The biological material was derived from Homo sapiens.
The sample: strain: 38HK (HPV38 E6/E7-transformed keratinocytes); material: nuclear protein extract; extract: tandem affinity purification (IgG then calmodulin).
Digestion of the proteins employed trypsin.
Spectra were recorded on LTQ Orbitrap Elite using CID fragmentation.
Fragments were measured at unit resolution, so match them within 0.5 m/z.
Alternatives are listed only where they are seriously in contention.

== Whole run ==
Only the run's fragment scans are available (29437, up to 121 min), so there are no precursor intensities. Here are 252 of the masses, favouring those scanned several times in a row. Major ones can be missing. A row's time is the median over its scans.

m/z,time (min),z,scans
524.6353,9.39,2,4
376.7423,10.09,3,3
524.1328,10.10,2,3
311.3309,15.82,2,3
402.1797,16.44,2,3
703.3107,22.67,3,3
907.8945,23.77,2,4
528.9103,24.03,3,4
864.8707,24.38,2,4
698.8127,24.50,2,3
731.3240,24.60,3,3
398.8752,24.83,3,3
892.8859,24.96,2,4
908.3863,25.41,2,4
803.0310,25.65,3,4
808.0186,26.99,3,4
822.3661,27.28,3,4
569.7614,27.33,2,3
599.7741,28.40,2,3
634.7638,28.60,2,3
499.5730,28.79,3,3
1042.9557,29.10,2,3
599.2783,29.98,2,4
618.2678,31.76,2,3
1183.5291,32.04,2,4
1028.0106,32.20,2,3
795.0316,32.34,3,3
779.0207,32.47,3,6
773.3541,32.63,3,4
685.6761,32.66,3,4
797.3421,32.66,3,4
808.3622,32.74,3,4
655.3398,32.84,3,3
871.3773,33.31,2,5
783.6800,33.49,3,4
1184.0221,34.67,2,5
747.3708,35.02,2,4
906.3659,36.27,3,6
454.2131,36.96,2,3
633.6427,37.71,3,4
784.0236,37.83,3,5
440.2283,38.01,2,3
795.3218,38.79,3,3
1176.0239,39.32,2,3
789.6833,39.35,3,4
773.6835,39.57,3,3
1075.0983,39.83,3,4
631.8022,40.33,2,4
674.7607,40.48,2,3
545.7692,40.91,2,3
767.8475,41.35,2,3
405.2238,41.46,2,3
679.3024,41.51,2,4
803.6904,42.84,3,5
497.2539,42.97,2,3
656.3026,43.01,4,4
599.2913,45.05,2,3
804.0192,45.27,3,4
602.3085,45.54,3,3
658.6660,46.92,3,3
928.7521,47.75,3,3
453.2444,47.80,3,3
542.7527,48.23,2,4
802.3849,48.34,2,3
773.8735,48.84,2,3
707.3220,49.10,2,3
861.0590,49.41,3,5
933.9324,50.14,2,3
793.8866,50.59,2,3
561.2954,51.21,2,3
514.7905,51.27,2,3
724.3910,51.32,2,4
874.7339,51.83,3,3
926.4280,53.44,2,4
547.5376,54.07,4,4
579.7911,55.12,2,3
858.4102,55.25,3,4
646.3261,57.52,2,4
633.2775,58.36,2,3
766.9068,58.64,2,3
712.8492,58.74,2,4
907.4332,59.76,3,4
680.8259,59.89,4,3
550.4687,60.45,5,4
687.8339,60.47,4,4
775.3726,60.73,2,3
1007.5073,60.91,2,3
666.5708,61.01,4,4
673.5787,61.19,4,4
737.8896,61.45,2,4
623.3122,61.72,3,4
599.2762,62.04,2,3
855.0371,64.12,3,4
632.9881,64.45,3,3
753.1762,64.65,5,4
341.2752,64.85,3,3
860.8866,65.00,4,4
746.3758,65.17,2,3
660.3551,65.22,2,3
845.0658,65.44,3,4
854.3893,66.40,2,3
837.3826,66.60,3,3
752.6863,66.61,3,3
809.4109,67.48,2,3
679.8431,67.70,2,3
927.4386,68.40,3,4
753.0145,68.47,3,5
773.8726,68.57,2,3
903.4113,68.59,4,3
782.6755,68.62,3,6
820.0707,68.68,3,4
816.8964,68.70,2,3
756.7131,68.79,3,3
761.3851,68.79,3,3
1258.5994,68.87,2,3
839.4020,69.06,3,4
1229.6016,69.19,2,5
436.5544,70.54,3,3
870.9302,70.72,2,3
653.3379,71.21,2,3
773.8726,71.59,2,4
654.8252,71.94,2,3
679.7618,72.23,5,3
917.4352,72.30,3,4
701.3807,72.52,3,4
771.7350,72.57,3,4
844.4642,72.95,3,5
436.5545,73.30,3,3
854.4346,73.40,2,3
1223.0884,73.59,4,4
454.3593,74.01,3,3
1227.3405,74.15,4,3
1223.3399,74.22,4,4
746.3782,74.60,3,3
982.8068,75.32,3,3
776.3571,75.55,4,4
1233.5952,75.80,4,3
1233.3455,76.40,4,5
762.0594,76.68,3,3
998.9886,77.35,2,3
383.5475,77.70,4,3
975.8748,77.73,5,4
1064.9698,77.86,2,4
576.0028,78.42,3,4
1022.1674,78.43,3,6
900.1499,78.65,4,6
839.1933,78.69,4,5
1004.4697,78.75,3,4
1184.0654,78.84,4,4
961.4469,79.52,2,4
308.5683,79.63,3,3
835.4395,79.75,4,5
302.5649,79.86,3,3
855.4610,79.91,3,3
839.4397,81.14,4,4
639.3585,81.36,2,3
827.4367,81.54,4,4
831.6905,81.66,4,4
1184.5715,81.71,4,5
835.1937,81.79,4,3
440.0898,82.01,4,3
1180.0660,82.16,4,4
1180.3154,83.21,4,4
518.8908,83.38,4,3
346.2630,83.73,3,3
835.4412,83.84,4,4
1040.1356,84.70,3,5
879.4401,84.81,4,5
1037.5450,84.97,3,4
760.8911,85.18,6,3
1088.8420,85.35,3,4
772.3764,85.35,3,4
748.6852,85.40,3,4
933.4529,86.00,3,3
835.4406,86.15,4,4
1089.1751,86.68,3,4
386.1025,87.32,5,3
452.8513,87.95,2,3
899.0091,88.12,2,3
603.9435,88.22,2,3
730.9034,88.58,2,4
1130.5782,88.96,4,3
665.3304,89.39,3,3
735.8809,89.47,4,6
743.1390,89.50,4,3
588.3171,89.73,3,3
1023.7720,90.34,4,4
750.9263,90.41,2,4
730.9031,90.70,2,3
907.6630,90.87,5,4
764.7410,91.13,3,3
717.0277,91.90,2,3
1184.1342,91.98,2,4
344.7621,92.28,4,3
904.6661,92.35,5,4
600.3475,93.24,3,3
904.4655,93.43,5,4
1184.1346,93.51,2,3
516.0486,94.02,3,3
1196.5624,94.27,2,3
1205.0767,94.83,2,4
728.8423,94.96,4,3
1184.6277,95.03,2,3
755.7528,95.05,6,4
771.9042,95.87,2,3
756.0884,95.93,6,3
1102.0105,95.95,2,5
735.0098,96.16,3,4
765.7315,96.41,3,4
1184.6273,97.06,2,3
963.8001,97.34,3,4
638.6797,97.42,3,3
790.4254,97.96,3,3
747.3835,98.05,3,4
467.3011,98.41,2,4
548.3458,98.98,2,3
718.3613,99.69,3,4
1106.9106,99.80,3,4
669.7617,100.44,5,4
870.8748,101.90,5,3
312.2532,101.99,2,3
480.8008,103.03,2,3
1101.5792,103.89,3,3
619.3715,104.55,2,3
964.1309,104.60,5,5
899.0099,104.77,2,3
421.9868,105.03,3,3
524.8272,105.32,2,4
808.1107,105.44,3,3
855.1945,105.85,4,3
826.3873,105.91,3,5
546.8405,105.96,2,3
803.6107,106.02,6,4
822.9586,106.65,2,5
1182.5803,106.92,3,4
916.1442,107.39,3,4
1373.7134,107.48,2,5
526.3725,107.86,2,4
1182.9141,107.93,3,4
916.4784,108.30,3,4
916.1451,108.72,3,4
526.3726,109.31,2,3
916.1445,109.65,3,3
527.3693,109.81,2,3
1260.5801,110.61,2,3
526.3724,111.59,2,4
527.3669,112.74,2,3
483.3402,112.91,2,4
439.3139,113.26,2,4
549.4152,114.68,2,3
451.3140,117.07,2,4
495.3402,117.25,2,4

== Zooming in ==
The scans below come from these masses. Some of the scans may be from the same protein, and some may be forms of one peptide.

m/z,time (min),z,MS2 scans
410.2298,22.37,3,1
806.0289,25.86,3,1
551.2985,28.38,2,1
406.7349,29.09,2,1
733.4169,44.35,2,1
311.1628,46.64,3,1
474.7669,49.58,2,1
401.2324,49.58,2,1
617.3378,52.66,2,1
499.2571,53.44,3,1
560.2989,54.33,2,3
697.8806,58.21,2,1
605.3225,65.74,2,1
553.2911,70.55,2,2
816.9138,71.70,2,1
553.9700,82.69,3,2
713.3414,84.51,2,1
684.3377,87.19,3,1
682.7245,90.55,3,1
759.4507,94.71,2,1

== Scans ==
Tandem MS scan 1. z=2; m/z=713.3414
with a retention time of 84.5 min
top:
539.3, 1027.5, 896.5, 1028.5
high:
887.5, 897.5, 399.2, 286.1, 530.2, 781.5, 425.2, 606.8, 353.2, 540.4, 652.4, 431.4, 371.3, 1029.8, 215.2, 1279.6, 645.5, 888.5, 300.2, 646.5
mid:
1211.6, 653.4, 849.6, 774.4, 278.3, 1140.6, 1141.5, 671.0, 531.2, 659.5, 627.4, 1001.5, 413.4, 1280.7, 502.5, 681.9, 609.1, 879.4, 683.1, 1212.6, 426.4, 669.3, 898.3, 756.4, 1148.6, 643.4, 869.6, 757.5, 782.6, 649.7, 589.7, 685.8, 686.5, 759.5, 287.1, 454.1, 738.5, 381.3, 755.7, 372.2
Interpreted peaks: 278.3 [y2] | 425.2 [y3] | 539.3 [y4] | 652.4 [y5] | 781.5 [y6] | 896.5 [y7] | 1027.5 [y8] | 1140.6 [y9] | 1211.6 [y10] | 606.8 [y10++] | 215.2 [b2] | 286.1 [b3] | 399.2 [b4] | 530.2 [b5] | 774.4 [b7] | 887.5 [b8] | 1001.5 [b9] | 1148.6 [b10] | 1279.6 [b11] | 879.4 [y7-NH3] | 381.3 [b4-H2O] | 627.4 [b6-H2O] | 756.4 [b7-H2O] | 371.3 [a4] | 426.4 [y3 M+1] | 531.2 [b5 M+1] | 540.4 [y4 M+1] | 653.4 [y5 M+1] | 782.6 [y6 M+1] | 888.5 [b8 M+1] | 897.5 [y7 M+1] | 1028.5 [y8 M+1] | 1212.6 [y10 M+1] | 1280.7 [b11 M+1]
Best hit: VDALMDEINFMK (confidence 99%)
Source protein: Keratin, type II cytoskeletal 5 (KRT5, P13647) (or a close relative)

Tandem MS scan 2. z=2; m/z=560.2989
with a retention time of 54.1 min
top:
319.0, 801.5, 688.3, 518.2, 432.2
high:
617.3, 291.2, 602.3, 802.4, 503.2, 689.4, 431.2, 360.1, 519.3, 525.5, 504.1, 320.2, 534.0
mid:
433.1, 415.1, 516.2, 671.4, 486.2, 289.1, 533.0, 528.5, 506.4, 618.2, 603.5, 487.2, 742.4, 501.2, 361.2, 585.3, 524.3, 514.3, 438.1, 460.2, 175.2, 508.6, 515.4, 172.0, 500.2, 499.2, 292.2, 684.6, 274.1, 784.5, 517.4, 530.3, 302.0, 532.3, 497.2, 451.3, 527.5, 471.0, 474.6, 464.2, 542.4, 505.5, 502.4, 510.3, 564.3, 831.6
Interpreted peaks: 175.2 [y1] | 289.1 [y2] | 360.1 [y3] | 431.2 [y4] | 518.2 [y5] | 617.3 [y6] | 688.3 [y7] | 801.5 [y8] | 172.0 [b1] | 319.0 [b2] | 432.2 [b3] | 503.2 [b4] | 602.3 [b5] | 500.2 [y5-H2O] | 501.2 [y5-NH3] | 302.0 [b2-NH3] | 415.1 [b3-NH3] | 486.2 [b4-NH3] | 585.3 [b5-NH3] | 742.4 [b7-H2O] | 291.2 [a2] | 671.4 [b6-H2O or y7-NH3] | 361.2 [y3 M+1] | 433.1 [b3 M+1] | 519.3 [y5 M+1] | 603.5 [b5 M+1] | 618.2 [y6 M+1] | 802.4 [y8 M+1]
Best hit: [Carbamidomethyl]-NFIAVSAANR (confidence 85%) / none of these (confidence 15%)
Source protein: Myosin light chain kinase 2, skeletal/cardiac muscle (MYLK2, Q9H1R3)

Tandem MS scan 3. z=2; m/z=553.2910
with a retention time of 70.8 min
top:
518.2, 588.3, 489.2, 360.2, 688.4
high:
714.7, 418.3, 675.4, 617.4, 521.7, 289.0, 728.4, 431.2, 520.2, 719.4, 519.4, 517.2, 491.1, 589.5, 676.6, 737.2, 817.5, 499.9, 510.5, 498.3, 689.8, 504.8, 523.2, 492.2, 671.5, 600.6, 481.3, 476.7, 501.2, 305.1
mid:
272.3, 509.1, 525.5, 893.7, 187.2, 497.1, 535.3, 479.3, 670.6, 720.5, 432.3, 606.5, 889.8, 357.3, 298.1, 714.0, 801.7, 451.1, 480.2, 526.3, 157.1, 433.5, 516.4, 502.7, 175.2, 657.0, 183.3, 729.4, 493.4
Against scan 2, the neutral mass is about 14.02 Da lighter. The peaks in common include scan 2's y1, y2, y3, y4, y5, y6 and y7. Shifted by that mass: scan 2's b2 to 305.1, b3 to 418.3, b4 to 489.2, b5 to 588.3.
Interpreted peaks: 175.2 [y1] | 289.0 [y2] | 360.2 [y3] | 431.2 [y4] | 518.2 [y5] | 617.4 [y6] | 688.4 [y7] | 305.1 [b2] | 418.3 [b3] | 489.2 [b4] | 588.3 [b5] | 675.4 [b6] | 817.5 [b8] | 157.1 [y1-H2O] | 728.4 [b7-H2O] | 519.4 [y5 M+1] | 589.5 [b5 M+1] | 729.4 [b7-H2O M+1]
Best hit: [Carbamyl]-NFIAVSAANR (confidence 90%)
Source protein: Myosin light chain kinase 2, skeletal/cardiac muscle (MYLK2, Q9H1R3)

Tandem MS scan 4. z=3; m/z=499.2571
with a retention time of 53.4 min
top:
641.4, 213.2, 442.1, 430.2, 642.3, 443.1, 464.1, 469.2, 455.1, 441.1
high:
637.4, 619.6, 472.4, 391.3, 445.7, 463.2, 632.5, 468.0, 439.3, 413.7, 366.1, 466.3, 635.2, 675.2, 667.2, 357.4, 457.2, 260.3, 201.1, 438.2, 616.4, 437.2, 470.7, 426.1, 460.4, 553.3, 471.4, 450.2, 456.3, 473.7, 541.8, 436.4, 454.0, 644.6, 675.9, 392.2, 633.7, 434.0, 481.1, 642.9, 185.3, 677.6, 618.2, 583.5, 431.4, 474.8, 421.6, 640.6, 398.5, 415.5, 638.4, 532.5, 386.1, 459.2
Interpreted peaks: 260.3 [y2] | 391.3 [y3] | 637.4 [y5] | 441.1 [y7++] | 616.4 [b5] | 366.1 [b6++] | 430.2 [b7++] | 553.3 [b9++] | 675.2 [b11++] | 638.4 [y5 M+1]
Best hit: [Carbamidomethyl]-RTTAENEFVMLK (confidence 55%) / none of these (confidence 45%)
Source protein: Keratin, type II cytoskeletal 5 (KRT5, P13647) (or a close relative), if the peptide is right

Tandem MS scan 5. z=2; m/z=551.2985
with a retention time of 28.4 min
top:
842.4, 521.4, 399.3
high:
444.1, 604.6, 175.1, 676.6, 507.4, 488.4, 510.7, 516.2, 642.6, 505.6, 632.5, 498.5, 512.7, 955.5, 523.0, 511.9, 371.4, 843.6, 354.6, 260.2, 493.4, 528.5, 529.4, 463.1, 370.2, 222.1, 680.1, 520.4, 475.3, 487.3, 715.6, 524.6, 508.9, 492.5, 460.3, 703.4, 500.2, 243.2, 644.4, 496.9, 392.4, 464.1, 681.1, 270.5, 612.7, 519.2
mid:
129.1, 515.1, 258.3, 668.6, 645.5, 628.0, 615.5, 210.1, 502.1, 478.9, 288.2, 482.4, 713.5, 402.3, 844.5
Interpreted peaks: 260.2 [y2] | 516.2 [y4] | 715.6 [y6] | 258.3 [b2] | 515.1 [b4] | 842.4 [b7] | 129.1 [y1-H2O] | 370.2 [b3-NH3 or y3-H2O] | 955.5 [b8 or y8-NH3] | 843.6 [b7 M+1]
Best hit: EQEQAQKLK (confidence 75%) / none of these (confidence 25%)
Source protein: SCY1-like protein 2 (SCYL2, Q6P3W7), if the peptide is right

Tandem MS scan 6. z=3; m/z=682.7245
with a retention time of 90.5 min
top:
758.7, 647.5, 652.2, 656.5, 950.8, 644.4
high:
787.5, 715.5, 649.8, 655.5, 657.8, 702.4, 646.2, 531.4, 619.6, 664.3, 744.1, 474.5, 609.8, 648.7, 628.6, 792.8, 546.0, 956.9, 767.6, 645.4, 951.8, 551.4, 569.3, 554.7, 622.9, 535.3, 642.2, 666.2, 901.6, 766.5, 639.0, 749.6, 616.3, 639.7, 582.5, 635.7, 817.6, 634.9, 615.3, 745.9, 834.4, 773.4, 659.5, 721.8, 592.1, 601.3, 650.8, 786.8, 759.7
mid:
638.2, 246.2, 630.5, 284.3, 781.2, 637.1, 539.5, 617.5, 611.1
Interpreted peaks: 246.2 [y2] | 474.5 [y4] | 531.4 [y5] | 644.4 [y6] | 715.5 [y7] | 535.3 [y11++] | 546.0 [b10++] | 609.8 [b12++] | 758.7 [b15++] | 950.8 [b19++] | 749.6 [b15-H2O++] | 645.4 [y6 M+1]
Best hit: AETARLTSFIGAIAIGDLVK (confidence 99%)
Source protein: T-complex protein 1 subunit beta (CCT2, P78371)

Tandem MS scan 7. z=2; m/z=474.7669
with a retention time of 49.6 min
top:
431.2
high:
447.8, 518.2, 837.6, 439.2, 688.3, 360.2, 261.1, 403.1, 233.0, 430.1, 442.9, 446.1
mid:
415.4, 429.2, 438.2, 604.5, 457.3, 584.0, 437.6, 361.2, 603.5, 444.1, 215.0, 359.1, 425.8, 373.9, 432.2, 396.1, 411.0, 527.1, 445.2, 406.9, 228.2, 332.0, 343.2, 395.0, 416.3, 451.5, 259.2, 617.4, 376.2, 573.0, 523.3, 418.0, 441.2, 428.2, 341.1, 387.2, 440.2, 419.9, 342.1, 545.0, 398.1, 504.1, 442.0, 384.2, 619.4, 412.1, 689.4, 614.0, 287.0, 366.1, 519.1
Against scan 2, the neutral mass is about 171.06 Da lighter. Shared peaks include that scan's y3, y4, y5, y6 and y7. Moved by the same mass: scan 2's b3 to 261.1 (b2 here), b4 to 332.0 (b3 here).
Interpreted peaks: 360.2 [y3] | 431.2 [y4] | 518.2 [y5] | 617.4 [y6] | 688.3 [y7] | 261.1 [b2] | 332.0 [b3] | 233.0 [a2] | 432.2 [y4 M+1] | 519.1 [y5 M+1] | 689.4 [y7 M+1]
Best hit: FIAVSAANR (confidence 98%)
Source protein: Myosin light chain kinase 2, skeletal/cardiac muscle (MYLK2, Q9H1R3)

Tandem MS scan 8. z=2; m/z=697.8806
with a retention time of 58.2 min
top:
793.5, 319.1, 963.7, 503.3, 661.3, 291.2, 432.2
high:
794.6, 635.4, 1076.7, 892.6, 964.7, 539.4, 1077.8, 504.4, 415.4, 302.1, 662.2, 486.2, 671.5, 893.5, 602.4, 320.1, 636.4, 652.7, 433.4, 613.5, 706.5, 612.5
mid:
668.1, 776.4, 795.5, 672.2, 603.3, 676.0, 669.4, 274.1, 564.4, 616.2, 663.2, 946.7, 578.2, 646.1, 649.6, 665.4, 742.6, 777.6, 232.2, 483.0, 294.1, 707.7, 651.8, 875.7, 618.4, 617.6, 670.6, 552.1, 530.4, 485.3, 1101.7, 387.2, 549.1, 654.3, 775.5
Compared with scan 2, this peptide measures about 275.16 Da heavier. Recurring here: scan 2's b2, b3, b4 and b5. Moved by the same mass: that scan's y2 to 564.4 (y4 here), y3 to 635.4 (y5 here), y4 to 706.5 (y6 here), y5 to 793.5 (y7 here), y6 to 892.6 (y8 here).
Interpreted peaks: 294.1 [y2] | 564.4 [y4] | 635.4 [y5] | 706.5 [y6] | 793.5 [y7] | 892.6 [y8] | 963.7 [y9] | 1076.7 [y10] | 612.5 [y11++] | 319.1 [b2] | 432.2 [b3] | 503.3 [b4] | 602.4 [b5] | 1101.7 [b10] | 618.4 [y5-NH3] | 775.5 [y7-H2O] | 776.4 [y7-NH3] | 302.1 [b2-NH3] | 485.3 [b4-H2O] | 486.2 [b4-NH3] | 291.2 [a2] | 433.4 [b3 M+1] | 504.4 [b4 M+1] | 636.4 [y5 M+1] | 707.7 [y6 M+1] | 794.6 [y7 M+1] | 893.5 [y8 M+1] | 964.7 [y9 M+1] | 1077.8 [y10 M+1]
Best hit: [Carbamidomethyl]-NFIAVSAANRFK (confidence 80%) / none of these (confidence 20%)
Source protein: Myosin light chain kinase 2, skeletal/cardiac muscle (MYLK2, Q9H1R3), if the peptide is right

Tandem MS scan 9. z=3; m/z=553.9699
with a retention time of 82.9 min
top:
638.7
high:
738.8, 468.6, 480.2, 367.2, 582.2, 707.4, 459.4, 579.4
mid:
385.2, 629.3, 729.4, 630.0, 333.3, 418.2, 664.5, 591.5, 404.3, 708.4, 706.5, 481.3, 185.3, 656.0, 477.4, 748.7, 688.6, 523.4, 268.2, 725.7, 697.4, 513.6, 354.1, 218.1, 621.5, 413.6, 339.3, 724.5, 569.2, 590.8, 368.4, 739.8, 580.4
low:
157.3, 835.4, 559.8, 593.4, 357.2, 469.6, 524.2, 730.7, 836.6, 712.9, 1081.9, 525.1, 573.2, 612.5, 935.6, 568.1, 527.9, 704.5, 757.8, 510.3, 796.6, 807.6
Interpreted peaks: 218.1 [y2] | 333.3 [y3] | 480.2 [y4] | 579.4 [y5] | 707.4 [y6] | 835.4 [y7] | 418.2 [y7++] | 468.6 [y8++] | 638.7 [y11++] | 738.8 [y13++] | 185.3 [b2] | 385.2 [b4] | 724.5 [b7] | 477.4 [b9++] | 664.5 [b12++] | 629.3 [y11-H2O++] | 729.4 [y13-H2O++] | 268.2 [b3-H2O] | 367.2 [b4-H2O] | 593.4 [b6-H2O] | 706.5 [b7-H2O] | 935.6 [b9-H2O] | 582.2 [b11-H2O++] | 368.4 [b4-H2O M+1] | 481.3 [y4 M+1] | 580.4 [y5 M+1] | 708.4 [y6 M+1]
Best hit: ALTVPELTQQVFDAK (confidence 99%)
Source protein: Tubulin beta chain (TUBB, P07437)

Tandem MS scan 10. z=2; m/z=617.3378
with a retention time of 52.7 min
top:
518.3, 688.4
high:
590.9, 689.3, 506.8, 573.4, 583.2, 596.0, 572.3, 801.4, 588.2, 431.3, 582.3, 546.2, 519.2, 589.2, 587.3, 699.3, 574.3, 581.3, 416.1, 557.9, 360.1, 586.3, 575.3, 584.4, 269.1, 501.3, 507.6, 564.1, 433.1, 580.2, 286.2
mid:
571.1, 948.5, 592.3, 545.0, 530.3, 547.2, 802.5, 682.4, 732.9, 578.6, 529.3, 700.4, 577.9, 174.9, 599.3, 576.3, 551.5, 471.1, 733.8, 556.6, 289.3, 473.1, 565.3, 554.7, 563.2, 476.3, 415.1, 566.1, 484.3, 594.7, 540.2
Compared with scan 3, this peptide measures about 128.09 Da heavier. Shared peaks include scan 3's y2, y3, y4, y5 and y7. Moved by the same mass: that scan's b2 to 433.1 (b3 here), b3 to 546.2 (b4 here).
Interpreted peaks: 289.3 [y2] | 360.1 [y3] | 431.3 [y4] | 518.3 [y5] | 688.4 [y7] | 801.4 [y8] | 948.5 [y9] | 286.2 [b2] | 433.1 [b3] | 546.2 [b4] | 501.3 [y5-NH3] | 269.1 [b2-NH3] | 415.1 [b3-H2O] | 416.1 [b3-NH3] | 529.3 [b4-NH3] | 699.3 [b6-NH3] | 599.3 [b5-H2O or y6-H2O] | 519.2 [y5 M+1] | 689.3 [y7 M+1] | 700.4 [b6-NH3 M+1] | 802.5 [y8 M+1]
Best hit: [Carbamyl]-KNFIAVSAANR (confidence 85%) / none of these (confidence 15%)
Source protein: Myosin light chain kinase 2, skeletal/cardiac muscle (MYLK2, Q9H1R3)

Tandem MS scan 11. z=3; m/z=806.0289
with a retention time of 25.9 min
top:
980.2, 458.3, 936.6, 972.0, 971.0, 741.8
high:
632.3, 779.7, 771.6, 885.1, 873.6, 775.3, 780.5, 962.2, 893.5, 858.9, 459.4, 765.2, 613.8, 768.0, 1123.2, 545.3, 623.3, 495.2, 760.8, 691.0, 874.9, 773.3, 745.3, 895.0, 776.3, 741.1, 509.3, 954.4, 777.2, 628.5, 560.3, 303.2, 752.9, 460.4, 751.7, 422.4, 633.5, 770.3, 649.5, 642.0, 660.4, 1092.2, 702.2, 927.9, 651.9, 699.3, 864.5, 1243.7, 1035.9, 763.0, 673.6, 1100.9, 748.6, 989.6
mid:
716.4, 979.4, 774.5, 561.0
Interpreted peaks: 458.3 [y4] | 545.3 [y5] | 632.3 [y6] | 745.3 [y14++] | 989.6 [y20++] | 779.7 [b16++] | 936.6 [b19++] | 980.2 [b20++] | 642.0 [b14-H2O++] | 770.3 [b16-H2O++ or y7-H2O] | 459.4 [y4 M+1] | 633.5 [y6 M+1]
Best hit: HAETSSGGQ[Deamidated]AASSQEQARSSPGER (confidence 60%) / HAETSSGGQAASSQEQ[Deamidated]ARSSPGER (confidence 5%) / HAETSSGGQAASSQ[Deamidated]EQARSSPGER (confidence 5%) / none of these (confidence 30%)
Too few site-determining ions to place the modification firmly.
Source protein: Filaggrin (FLG, P20930), if the peptide is right

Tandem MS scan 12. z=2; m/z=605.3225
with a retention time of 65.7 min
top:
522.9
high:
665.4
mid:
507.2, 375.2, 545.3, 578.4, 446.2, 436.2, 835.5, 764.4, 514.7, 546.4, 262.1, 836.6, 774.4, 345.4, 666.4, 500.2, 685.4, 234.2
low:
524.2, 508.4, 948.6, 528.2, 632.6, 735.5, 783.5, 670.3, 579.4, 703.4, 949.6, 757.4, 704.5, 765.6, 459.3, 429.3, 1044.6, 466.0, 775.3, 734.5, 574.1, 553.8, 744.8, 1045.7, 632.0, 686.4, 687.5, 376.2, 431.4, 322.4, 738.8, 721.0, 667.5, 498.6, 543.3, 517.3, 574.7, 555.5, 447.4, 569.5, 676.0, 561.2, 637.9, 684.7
Interpreted peaks: 436.2 [y3] | 507.2 [y4] | 578.4 [y5] | 665.4 [y6] | 764.4 [y7] | 835.5 [y8] | 948.6 [y9] | 262.1 [b2] | 375.2 [b3] | 446.2 [b4] | 545.3 [b5] | 703.4 [b7] | 774.4 [b8] | 1044.6 [b10] | 522.9 [b10++] | 429.3 [b4-NH3] | 528.2 [b5-NH3] | 685.4 [b7-H2O] | 757.4 [b8-NH3] | 234.2 [a2] | 376.2 [b3 M+1] | 447.4 [b4 M+1] | 508.4 [y4 M+1] | 579.4 [y5 M+1] | 666.4 [y6 M+1] | 765.6 [y7 M+1] | 775.3 [b8 M+1] | 836.6 [y8 M+1]
Best hit: NFIAVSAANRF (confidence 99%)
Source protein: Myosin light chain kinase 2, skeletal/cardiac muscle (MYLK2, Q9H1R3)

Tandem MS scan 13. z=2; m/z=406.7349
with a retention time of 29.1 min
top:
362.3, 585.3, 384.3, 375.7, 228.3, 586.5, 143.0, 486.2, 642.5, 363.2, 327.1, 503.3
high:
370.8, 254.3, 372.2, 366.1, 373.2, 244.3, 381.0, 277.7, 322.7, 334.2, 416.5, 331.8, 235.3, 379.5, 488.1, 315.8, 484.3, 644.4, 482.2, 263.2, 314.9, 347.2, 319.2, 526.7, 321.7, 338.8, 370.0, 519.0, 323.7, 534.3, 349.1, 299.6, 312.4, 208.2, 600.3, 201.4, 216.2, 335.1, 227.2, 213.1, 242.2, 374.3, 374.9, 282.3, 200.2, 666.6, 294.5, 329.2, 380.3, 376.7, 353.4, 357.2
Interpreted peaks: 244.3 [y2] | 372.2 [y3] | 486.2 [y4] | 585.3 [y5] | 642.5 [y6] | 228.3 [b2] | 327.1 [b3] | 143.0 [a1] | 200.2 [a2]
Best hit: [Carbamidomethyl]-IGVNQPK (confidence 85%) / none of these (confidence 15%)
Source protein: T-complex protein 1 subunit beta (CCT2, P78371)

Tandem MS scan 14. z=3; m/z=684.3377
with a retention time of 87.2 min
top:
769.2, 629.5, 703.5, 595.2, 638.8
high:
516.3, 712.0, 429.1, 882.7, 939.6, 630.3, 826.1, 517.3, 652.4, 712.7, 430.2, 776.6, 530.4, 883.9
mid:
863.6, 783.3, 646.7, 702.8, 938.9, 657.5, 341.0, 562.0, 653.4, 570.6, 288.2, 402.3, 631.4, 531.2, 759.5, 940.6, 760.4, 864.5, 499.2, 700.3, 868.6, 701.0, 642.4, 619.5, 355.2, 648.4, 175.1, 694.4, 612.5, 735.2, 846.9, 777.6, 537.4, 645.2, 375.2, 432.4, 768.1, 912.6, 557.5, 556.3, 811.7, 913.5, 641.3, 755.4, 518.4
Interpreted peaks: 175.1 [y1] | 863.6 [y7] | 432.4 [y7++] | 638.8 [y10++] | 712.7 [y11++] | 811.7 [y13++] | 912.6 [b8] | 595.2 [b10++] | 938.9 [b16++] | 642.4 [y5-NH3] | 703.5 [y11-H2O++] | 570.6 [y9++ or y14+++] | 864.5 [y7 M+1]
Best hit: IQTSTPFHYLGM[Oxidation]QIENR (confidence 95%)
Source protein: Endogenous retrovirus group K member 113 Pol protein (HERVK_113, P63132) (or a close relative)

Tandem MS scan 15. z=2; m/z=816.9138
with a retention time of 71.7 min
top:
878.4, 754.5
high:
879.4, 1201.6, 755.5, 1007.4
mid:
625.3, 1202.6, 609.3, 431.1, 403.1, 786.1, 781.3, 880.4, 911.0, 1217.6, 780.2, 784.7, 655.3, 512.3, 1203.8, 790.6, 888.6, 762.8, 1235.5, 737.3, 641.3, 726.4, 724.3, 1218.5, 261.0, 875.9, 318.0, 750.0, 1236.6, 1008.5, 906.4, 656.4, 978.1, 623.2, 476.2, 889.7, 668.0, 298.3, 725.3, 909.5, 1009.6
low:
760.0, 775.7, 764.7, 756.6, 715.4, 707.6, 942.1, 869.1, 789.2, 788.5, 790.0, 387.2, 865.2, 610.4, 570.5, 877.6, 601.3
Interpreted peaks: 476.2 [y4] | 623.2 [y5] | 724.3 [y6] | 781.3 [y7] | 878.4 [y8] | 1007.4 [y9] | 1235.5 [y11] | 298.3 [b3] | 512.3 [b5] | 625.3 [b6] | 754.5 [b7] | 1217.6 [y11-H2O] | 609.3 [y11-H2O++] | 726.4 [a7] | 431.1 [y8-H2O++ or y8-NH3++] | 755.5 [b7 M+1] | 879.4 [y8 M+1] | 1008.5 [y9 M+1] | 1236.6 [y11 M+1]
Best hit: AILVDLEPGTM[Oxidation]DSVR with an M+1 precursor (confidence 90%)
Source protein: Tubulin beta chain (TUBB, P07437) (or a close relative)

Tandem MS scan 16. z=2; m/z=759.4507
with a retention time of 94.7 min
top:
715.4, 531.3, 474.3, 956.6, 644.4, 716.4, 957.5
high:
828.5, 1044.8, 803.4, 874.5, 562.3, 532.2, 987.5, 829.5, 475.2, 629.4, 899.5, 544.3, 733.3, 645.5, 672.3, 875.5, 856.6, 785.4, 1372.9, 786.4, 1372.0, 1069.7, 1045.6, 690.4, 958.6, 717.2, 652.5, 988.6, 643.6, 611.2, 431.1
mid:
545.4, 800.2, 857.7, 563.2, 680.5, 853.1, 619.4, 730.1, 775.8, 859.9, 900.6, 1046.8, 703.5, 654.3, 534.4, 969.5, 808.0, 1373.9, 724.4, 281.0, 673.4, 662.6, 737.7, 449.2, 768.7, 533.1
Against scan 6, the neutral mass is about 528.26 Da lighter. Shared peaks include scan 6's y4, y5, y6 and y7.
Interpreted peaks: 474.3 [y4] | 531.3 [y5] | 644.4 [y6] | 715.4 [y7] | 828.5 [y8] | 899.5 [y9] | 956.6 [y10] | 1069.7 [y11] | 652.5 [y13++] | 449.2 [b4] | 562.3 [b5] | 619.4 [b6] | 690.4 [b7] | 803.4 [b8] | 874.5 [b9] | 987.5 [b10] | 1044.8 [b11] | 431.1 [b4-H2O] | 544.3 [b5-H2O] | 672.3 [b7-H2O] | 785.4 [b8-H2O] | 969.5 [b10-H2O] | 475.2 [y4 M+1] | 532.2 [y5 M+1] | 563.2 [b5 M+1] | 645.5 [y6 M+1] | 673.4 [b7-H2O M+1] | 716.4 [y7 M+1] | 875.5 [b9 M+1] | 900.6 [y9 M+1] | 957.5 [y10 M+1] | 988.6 [b10 M+1]
Best hit: LTSFIGAIAIGDLVK (confidence 99%)
Source protein: T-complex protein 1 subunit beta (CCT2, P78371)

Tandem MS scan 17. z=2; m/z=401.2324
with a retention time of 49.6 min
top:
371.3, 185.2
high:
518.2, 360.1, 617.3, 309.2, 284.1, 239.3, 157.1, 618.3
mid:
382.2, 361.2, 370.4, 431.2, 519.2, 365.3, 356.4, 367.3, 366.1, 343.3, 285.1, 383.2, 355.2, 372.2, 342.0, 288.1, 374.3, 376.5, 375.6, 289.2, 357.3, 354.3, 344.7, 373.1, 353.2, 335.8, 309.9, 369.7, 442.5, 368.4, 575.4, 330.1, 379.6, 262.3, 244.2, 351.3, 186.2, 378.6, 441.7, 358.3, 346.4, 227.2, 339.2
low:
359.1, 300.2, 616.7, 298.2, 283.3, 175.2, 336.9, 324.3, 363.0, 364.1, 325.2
Against scan 7, this peptide measures about 147.07 Da lighter. Shared peaks include scan 7's y3, y4, y5 and y6. Moved by the same mass: that scan's b3 to 185.2 (b2 here).
Interpreted peaks: 175.2 [y1] | 360.1 [y3] | 431.2 [y4] | 518.2 [y5] | 617.3 [y6] | 309.2 [y6++] | 185.2 [b2] | 284.1 [b3] | 371.3 [b4] | 353.2 [b4-H2O] | 157.1 [a2 or y1-H2O] | 343.3 [y3-NH3 or a4] | 361.2 [y3 M+1] | 372.2 [b4 M+1] | 519.2 [y5 M+1] | 618.3 [y6 M+1]
Best hit: IAVSAANR (confidence 99%)
Source protein: Myosin light chain kinase 2, skeletal/cardiac muscle (MYLK2, Q9H1R3)

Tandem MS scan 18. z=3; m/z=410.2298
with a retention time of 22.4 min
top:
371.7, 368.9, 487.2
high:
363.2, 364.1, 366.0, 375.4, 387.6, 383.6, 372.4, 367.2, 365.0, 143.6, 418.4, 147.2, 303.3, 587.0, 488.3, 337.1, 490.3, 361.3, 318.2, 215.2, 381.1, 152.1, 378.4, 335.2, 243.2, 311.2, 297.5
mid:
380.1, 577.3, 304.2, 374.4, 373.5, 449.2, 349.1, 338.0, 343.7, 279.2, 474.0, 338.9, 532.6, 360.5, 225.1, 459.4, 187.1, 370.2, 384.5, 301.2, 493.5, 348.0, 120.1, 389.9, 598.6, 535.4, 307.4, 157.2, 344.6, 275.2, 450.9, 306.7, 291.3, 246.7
Interpreted peaks: 147.2 [y1] | 303.3 [y2] | 418.4 [y3] | 371.7 [y6++] | 450.9 [y8++] | 487.2 [b5] | 301.2 [a3 or y8+++] | 488.3 [b5 M+1]
Best hit: RTASAPNLDRK (confidence 90%)
Source protein: a variant or close relative of Liprin-beta-1 (PPFIBP1, Q86W92)

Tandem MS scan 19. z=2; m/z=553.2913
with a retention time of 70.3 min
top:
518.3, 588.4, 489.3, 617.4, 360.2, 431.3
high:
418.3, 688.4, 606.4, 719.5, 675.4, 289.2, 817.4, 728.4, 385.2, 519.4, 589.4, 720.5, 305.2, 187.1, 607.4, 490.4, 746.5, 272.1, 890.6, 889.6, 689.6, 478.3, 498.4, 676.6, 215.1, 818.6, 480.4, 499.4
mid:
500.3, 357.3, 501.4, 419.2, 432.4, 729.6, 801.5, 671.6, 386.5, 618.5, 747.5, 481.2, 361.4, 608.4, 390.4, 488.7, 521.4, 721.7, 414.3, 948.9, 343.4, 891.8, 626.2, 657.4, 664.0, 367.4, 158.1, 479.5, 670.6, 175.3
The same precursor as scan 3. Recurring here: scan 3's b8, y1, y2, y3, y4, y5, y6 and y7.
Interpreted peaks: 175.3 [y1] | 289.2 [y2] | 360.2 [y3] | 431.3 [y4] | 518.3 [y5] | 617.4 [y6] | 688.4 [y7] | 801.5 [y8] | 305.2 [b2] | 418.3 [b3] | 489.3 [b4] | 588.4 [b5] | 675.4 [b6] | 746.5 [b7] | 817.4 [b8] | 272.1 [y2-NH3] | 414.3 [y4-NH3] | 657.4 [b6-H2O] | 728.4 [b7-H2O] | 390.4 [a3] | 361.4 [y3 M+1] | 419.2 [b3 M+1] | 432.4 [y4 M+1] | 490.4 [b4 M+1] | 519.4 [y5 M+1] | 589.4 [b5 M+1] | 618.5 [y6 M+1] | 689.6 [y7 M+1] | 729.6 [b7-H2O M+1] | 747.5 [b7 M+1]
Best hit: [Carbamyl]-NFIAVSAANR (confidence 90%)
Source protein: Myosin light chain kinase 2, skeletal/cardiac muscle (MYLK2, Q9H1R3)

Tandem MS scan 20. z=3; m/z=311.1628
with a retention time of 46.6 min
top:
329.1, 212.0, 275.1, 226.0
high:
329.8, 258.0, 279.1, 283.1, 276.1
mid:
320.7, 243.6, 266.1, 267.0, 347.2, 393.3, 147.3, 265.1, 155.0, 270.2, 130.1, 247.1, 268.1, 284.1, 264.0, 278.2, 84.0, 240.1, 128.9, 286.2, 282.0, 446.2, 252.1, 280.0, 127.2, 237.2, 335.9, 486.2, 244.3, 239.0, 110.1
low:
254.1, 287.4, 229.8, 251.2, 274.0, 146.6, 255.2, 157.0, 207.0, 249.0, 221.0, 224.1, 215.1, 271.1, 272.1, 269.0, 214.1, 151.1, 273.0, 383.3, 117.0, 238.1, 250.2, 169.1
Interpreted peaks: 147.3 [y1] | 446.2 [y4] | 258.0 [b2] | 486.2 [b4] | 243.6 [b4++] | 329.1 [b6++]
Best hit: EQLDGLEK (confidence 50%) / none of these (confidence 50%)
Source protein: Mitochondrial potassium channel (CCDC51, Q96ER9), if the peptide is right

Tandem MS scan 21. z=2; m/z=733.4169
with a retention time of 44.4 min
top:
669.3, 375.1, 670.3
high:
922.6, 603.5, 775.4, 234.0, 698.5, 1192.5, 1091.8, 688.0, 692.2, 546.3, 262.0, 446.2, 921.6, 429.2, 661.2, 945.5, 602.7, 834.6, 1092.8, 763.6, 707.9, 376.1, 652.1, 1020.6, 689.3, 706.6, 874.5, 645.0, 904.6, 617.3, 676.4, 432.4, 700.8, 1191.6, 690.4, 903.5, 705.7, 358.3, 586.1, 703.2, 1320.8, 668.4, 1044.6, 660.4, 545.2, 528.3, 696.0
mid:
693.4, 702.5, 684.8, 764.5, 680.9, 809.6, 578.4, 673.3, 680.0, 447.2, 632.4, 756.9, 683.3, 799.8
Compared with scan 12, this peptide measures about 256.19 Da heavier. The peaks in common include that scan's b2, b3, b4, b5, b7 and b10. Shifted by that mass: that scan's y3 to 692.2 (y5 here), y4 to 763.6 (y6 here), y5 to 834.6 (y7 here), y6 to 921.6 (y8 here), y7 to 1020.6 (y9 here).
Interpreted peaks: 578.4 [y4] | 692.2 [y5] | 763.6 [y6] | 834.6 [y7] | 921.6 [y8] | 1020.6 [y9] | 1091.8 [y10] | 546.3 [y10++] | 676.4 [y12++] | 262.0 [b2] | 375.1 [b3] | 446.2 [b4] | 545.2 [b5] | 632.4 [b6] | 703.2 [b7] | 1044.6 [b10] | 1191.6 [b11] | 903.5 [y8-H2O] | 904.6 [y8-NH3] | 358.3 [b3-NH3] | 429.2 [b4-NH3] | 528.3 [b5-NH3] | 234.0 [a2] | 376.1 [b3 M+1] | 447.2 [b4 M+1] | 693.4 [y5 M+1] | 764.5 [y6 M+1] | 1092.8 [y10 M+1]
Best hit: NFIAVSAANRFKK (confidence 99%)
Source protein: Myosin light chain kinase 2, skeletal/cardiac muscle (MYLK2, Q9H1R3)

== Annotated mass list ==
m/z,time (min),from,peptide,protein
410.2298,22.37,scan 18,RTASAPNLDRK,a variant or close relative of PPFIBP1
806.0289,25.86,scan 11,HAETSSGGQ[Deamidated]AASSQEQARSSPGER (uncertain),"FLG, if the peptide is right"
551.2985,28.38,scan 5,EQEQAQKLK (uncertain),"SCYL2, if the peptide is right"
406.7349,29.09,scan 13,[Carbamidomethyl]-IGVNQPK,CCT2
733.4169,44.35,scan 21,NFIAVSAANRFKK,MYLK2
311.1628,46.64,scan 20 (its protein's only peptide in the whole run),EQLDGLEK (only a guess),"CCDC51, if the peptide is right (rests on one peptide)"
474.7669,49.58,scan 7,FIAVSAANR,MYLK2
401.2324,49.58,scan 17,IAVSAANR,MYLK2
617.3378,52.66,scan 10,[Carbamyl]-KNFIAVSAANR,MYLK2
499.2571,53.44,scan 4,[Carbamidomethyl]-RTTAENEFVMLK (uncertain),"KRT5 (or a close relative), if the peptide is right"
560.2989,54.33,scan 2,[Carbamidomethyl]-NFIAVSAANR,MYLK2
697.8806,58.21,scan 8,[Carbamidomethyl]-NFIAVSAANRFK (uncertain),"MYLK2, if the peptide is right"
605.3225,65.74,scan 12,NFIAVSAANRF,MYLK2
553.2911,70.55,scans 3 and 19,[Carbamyl]-NFIAVSAANR,MYLK2
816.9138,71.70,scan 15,AILVDLEPGTM[Oxidation]DSVR with an M+1 precursor,TUBB (or a close relative)
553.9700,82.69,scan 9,ALTVPELTQQVFDAK,TUBB
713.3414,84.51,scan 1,VDALMDEINFMK,KRT5 (or a close relative)
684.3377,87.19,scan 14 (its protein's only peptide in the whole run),IQTSTPFHYLGM[Oxidation]QIENR,HERVK_113 (or a close relative) (rests on one peptide)
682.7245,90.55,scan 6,AETARLTSFIGAIAIGDLVK,CCT2
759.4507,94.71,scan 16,LTSFIGAIAIGDLVK,CCT2

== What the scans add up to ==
- Scans 2, 3, 7, 10, 12, 17, 19 and 21: 6 peptides of Myosin light chain kinase 2, skeletal/cardiac muscle (MYLK2, Q9H1R3). These scans cover residues 571-584 of its 596 residues. Scan 8 may belong here too.
- Scans 6, 13 and 16: 3 peptides of T-complex protein 1 subunit beta (CCT2, P78371). These scans cover residues 21-40 and 224-230 of its 535 residues.
- Scans 9 and 15: 2 peptides of Tubulin beta chain (TUBB, P07437). These scans cover residues 63-77 and 283-297 of its 444 residues. 1 of the peptides could also come from a close relative.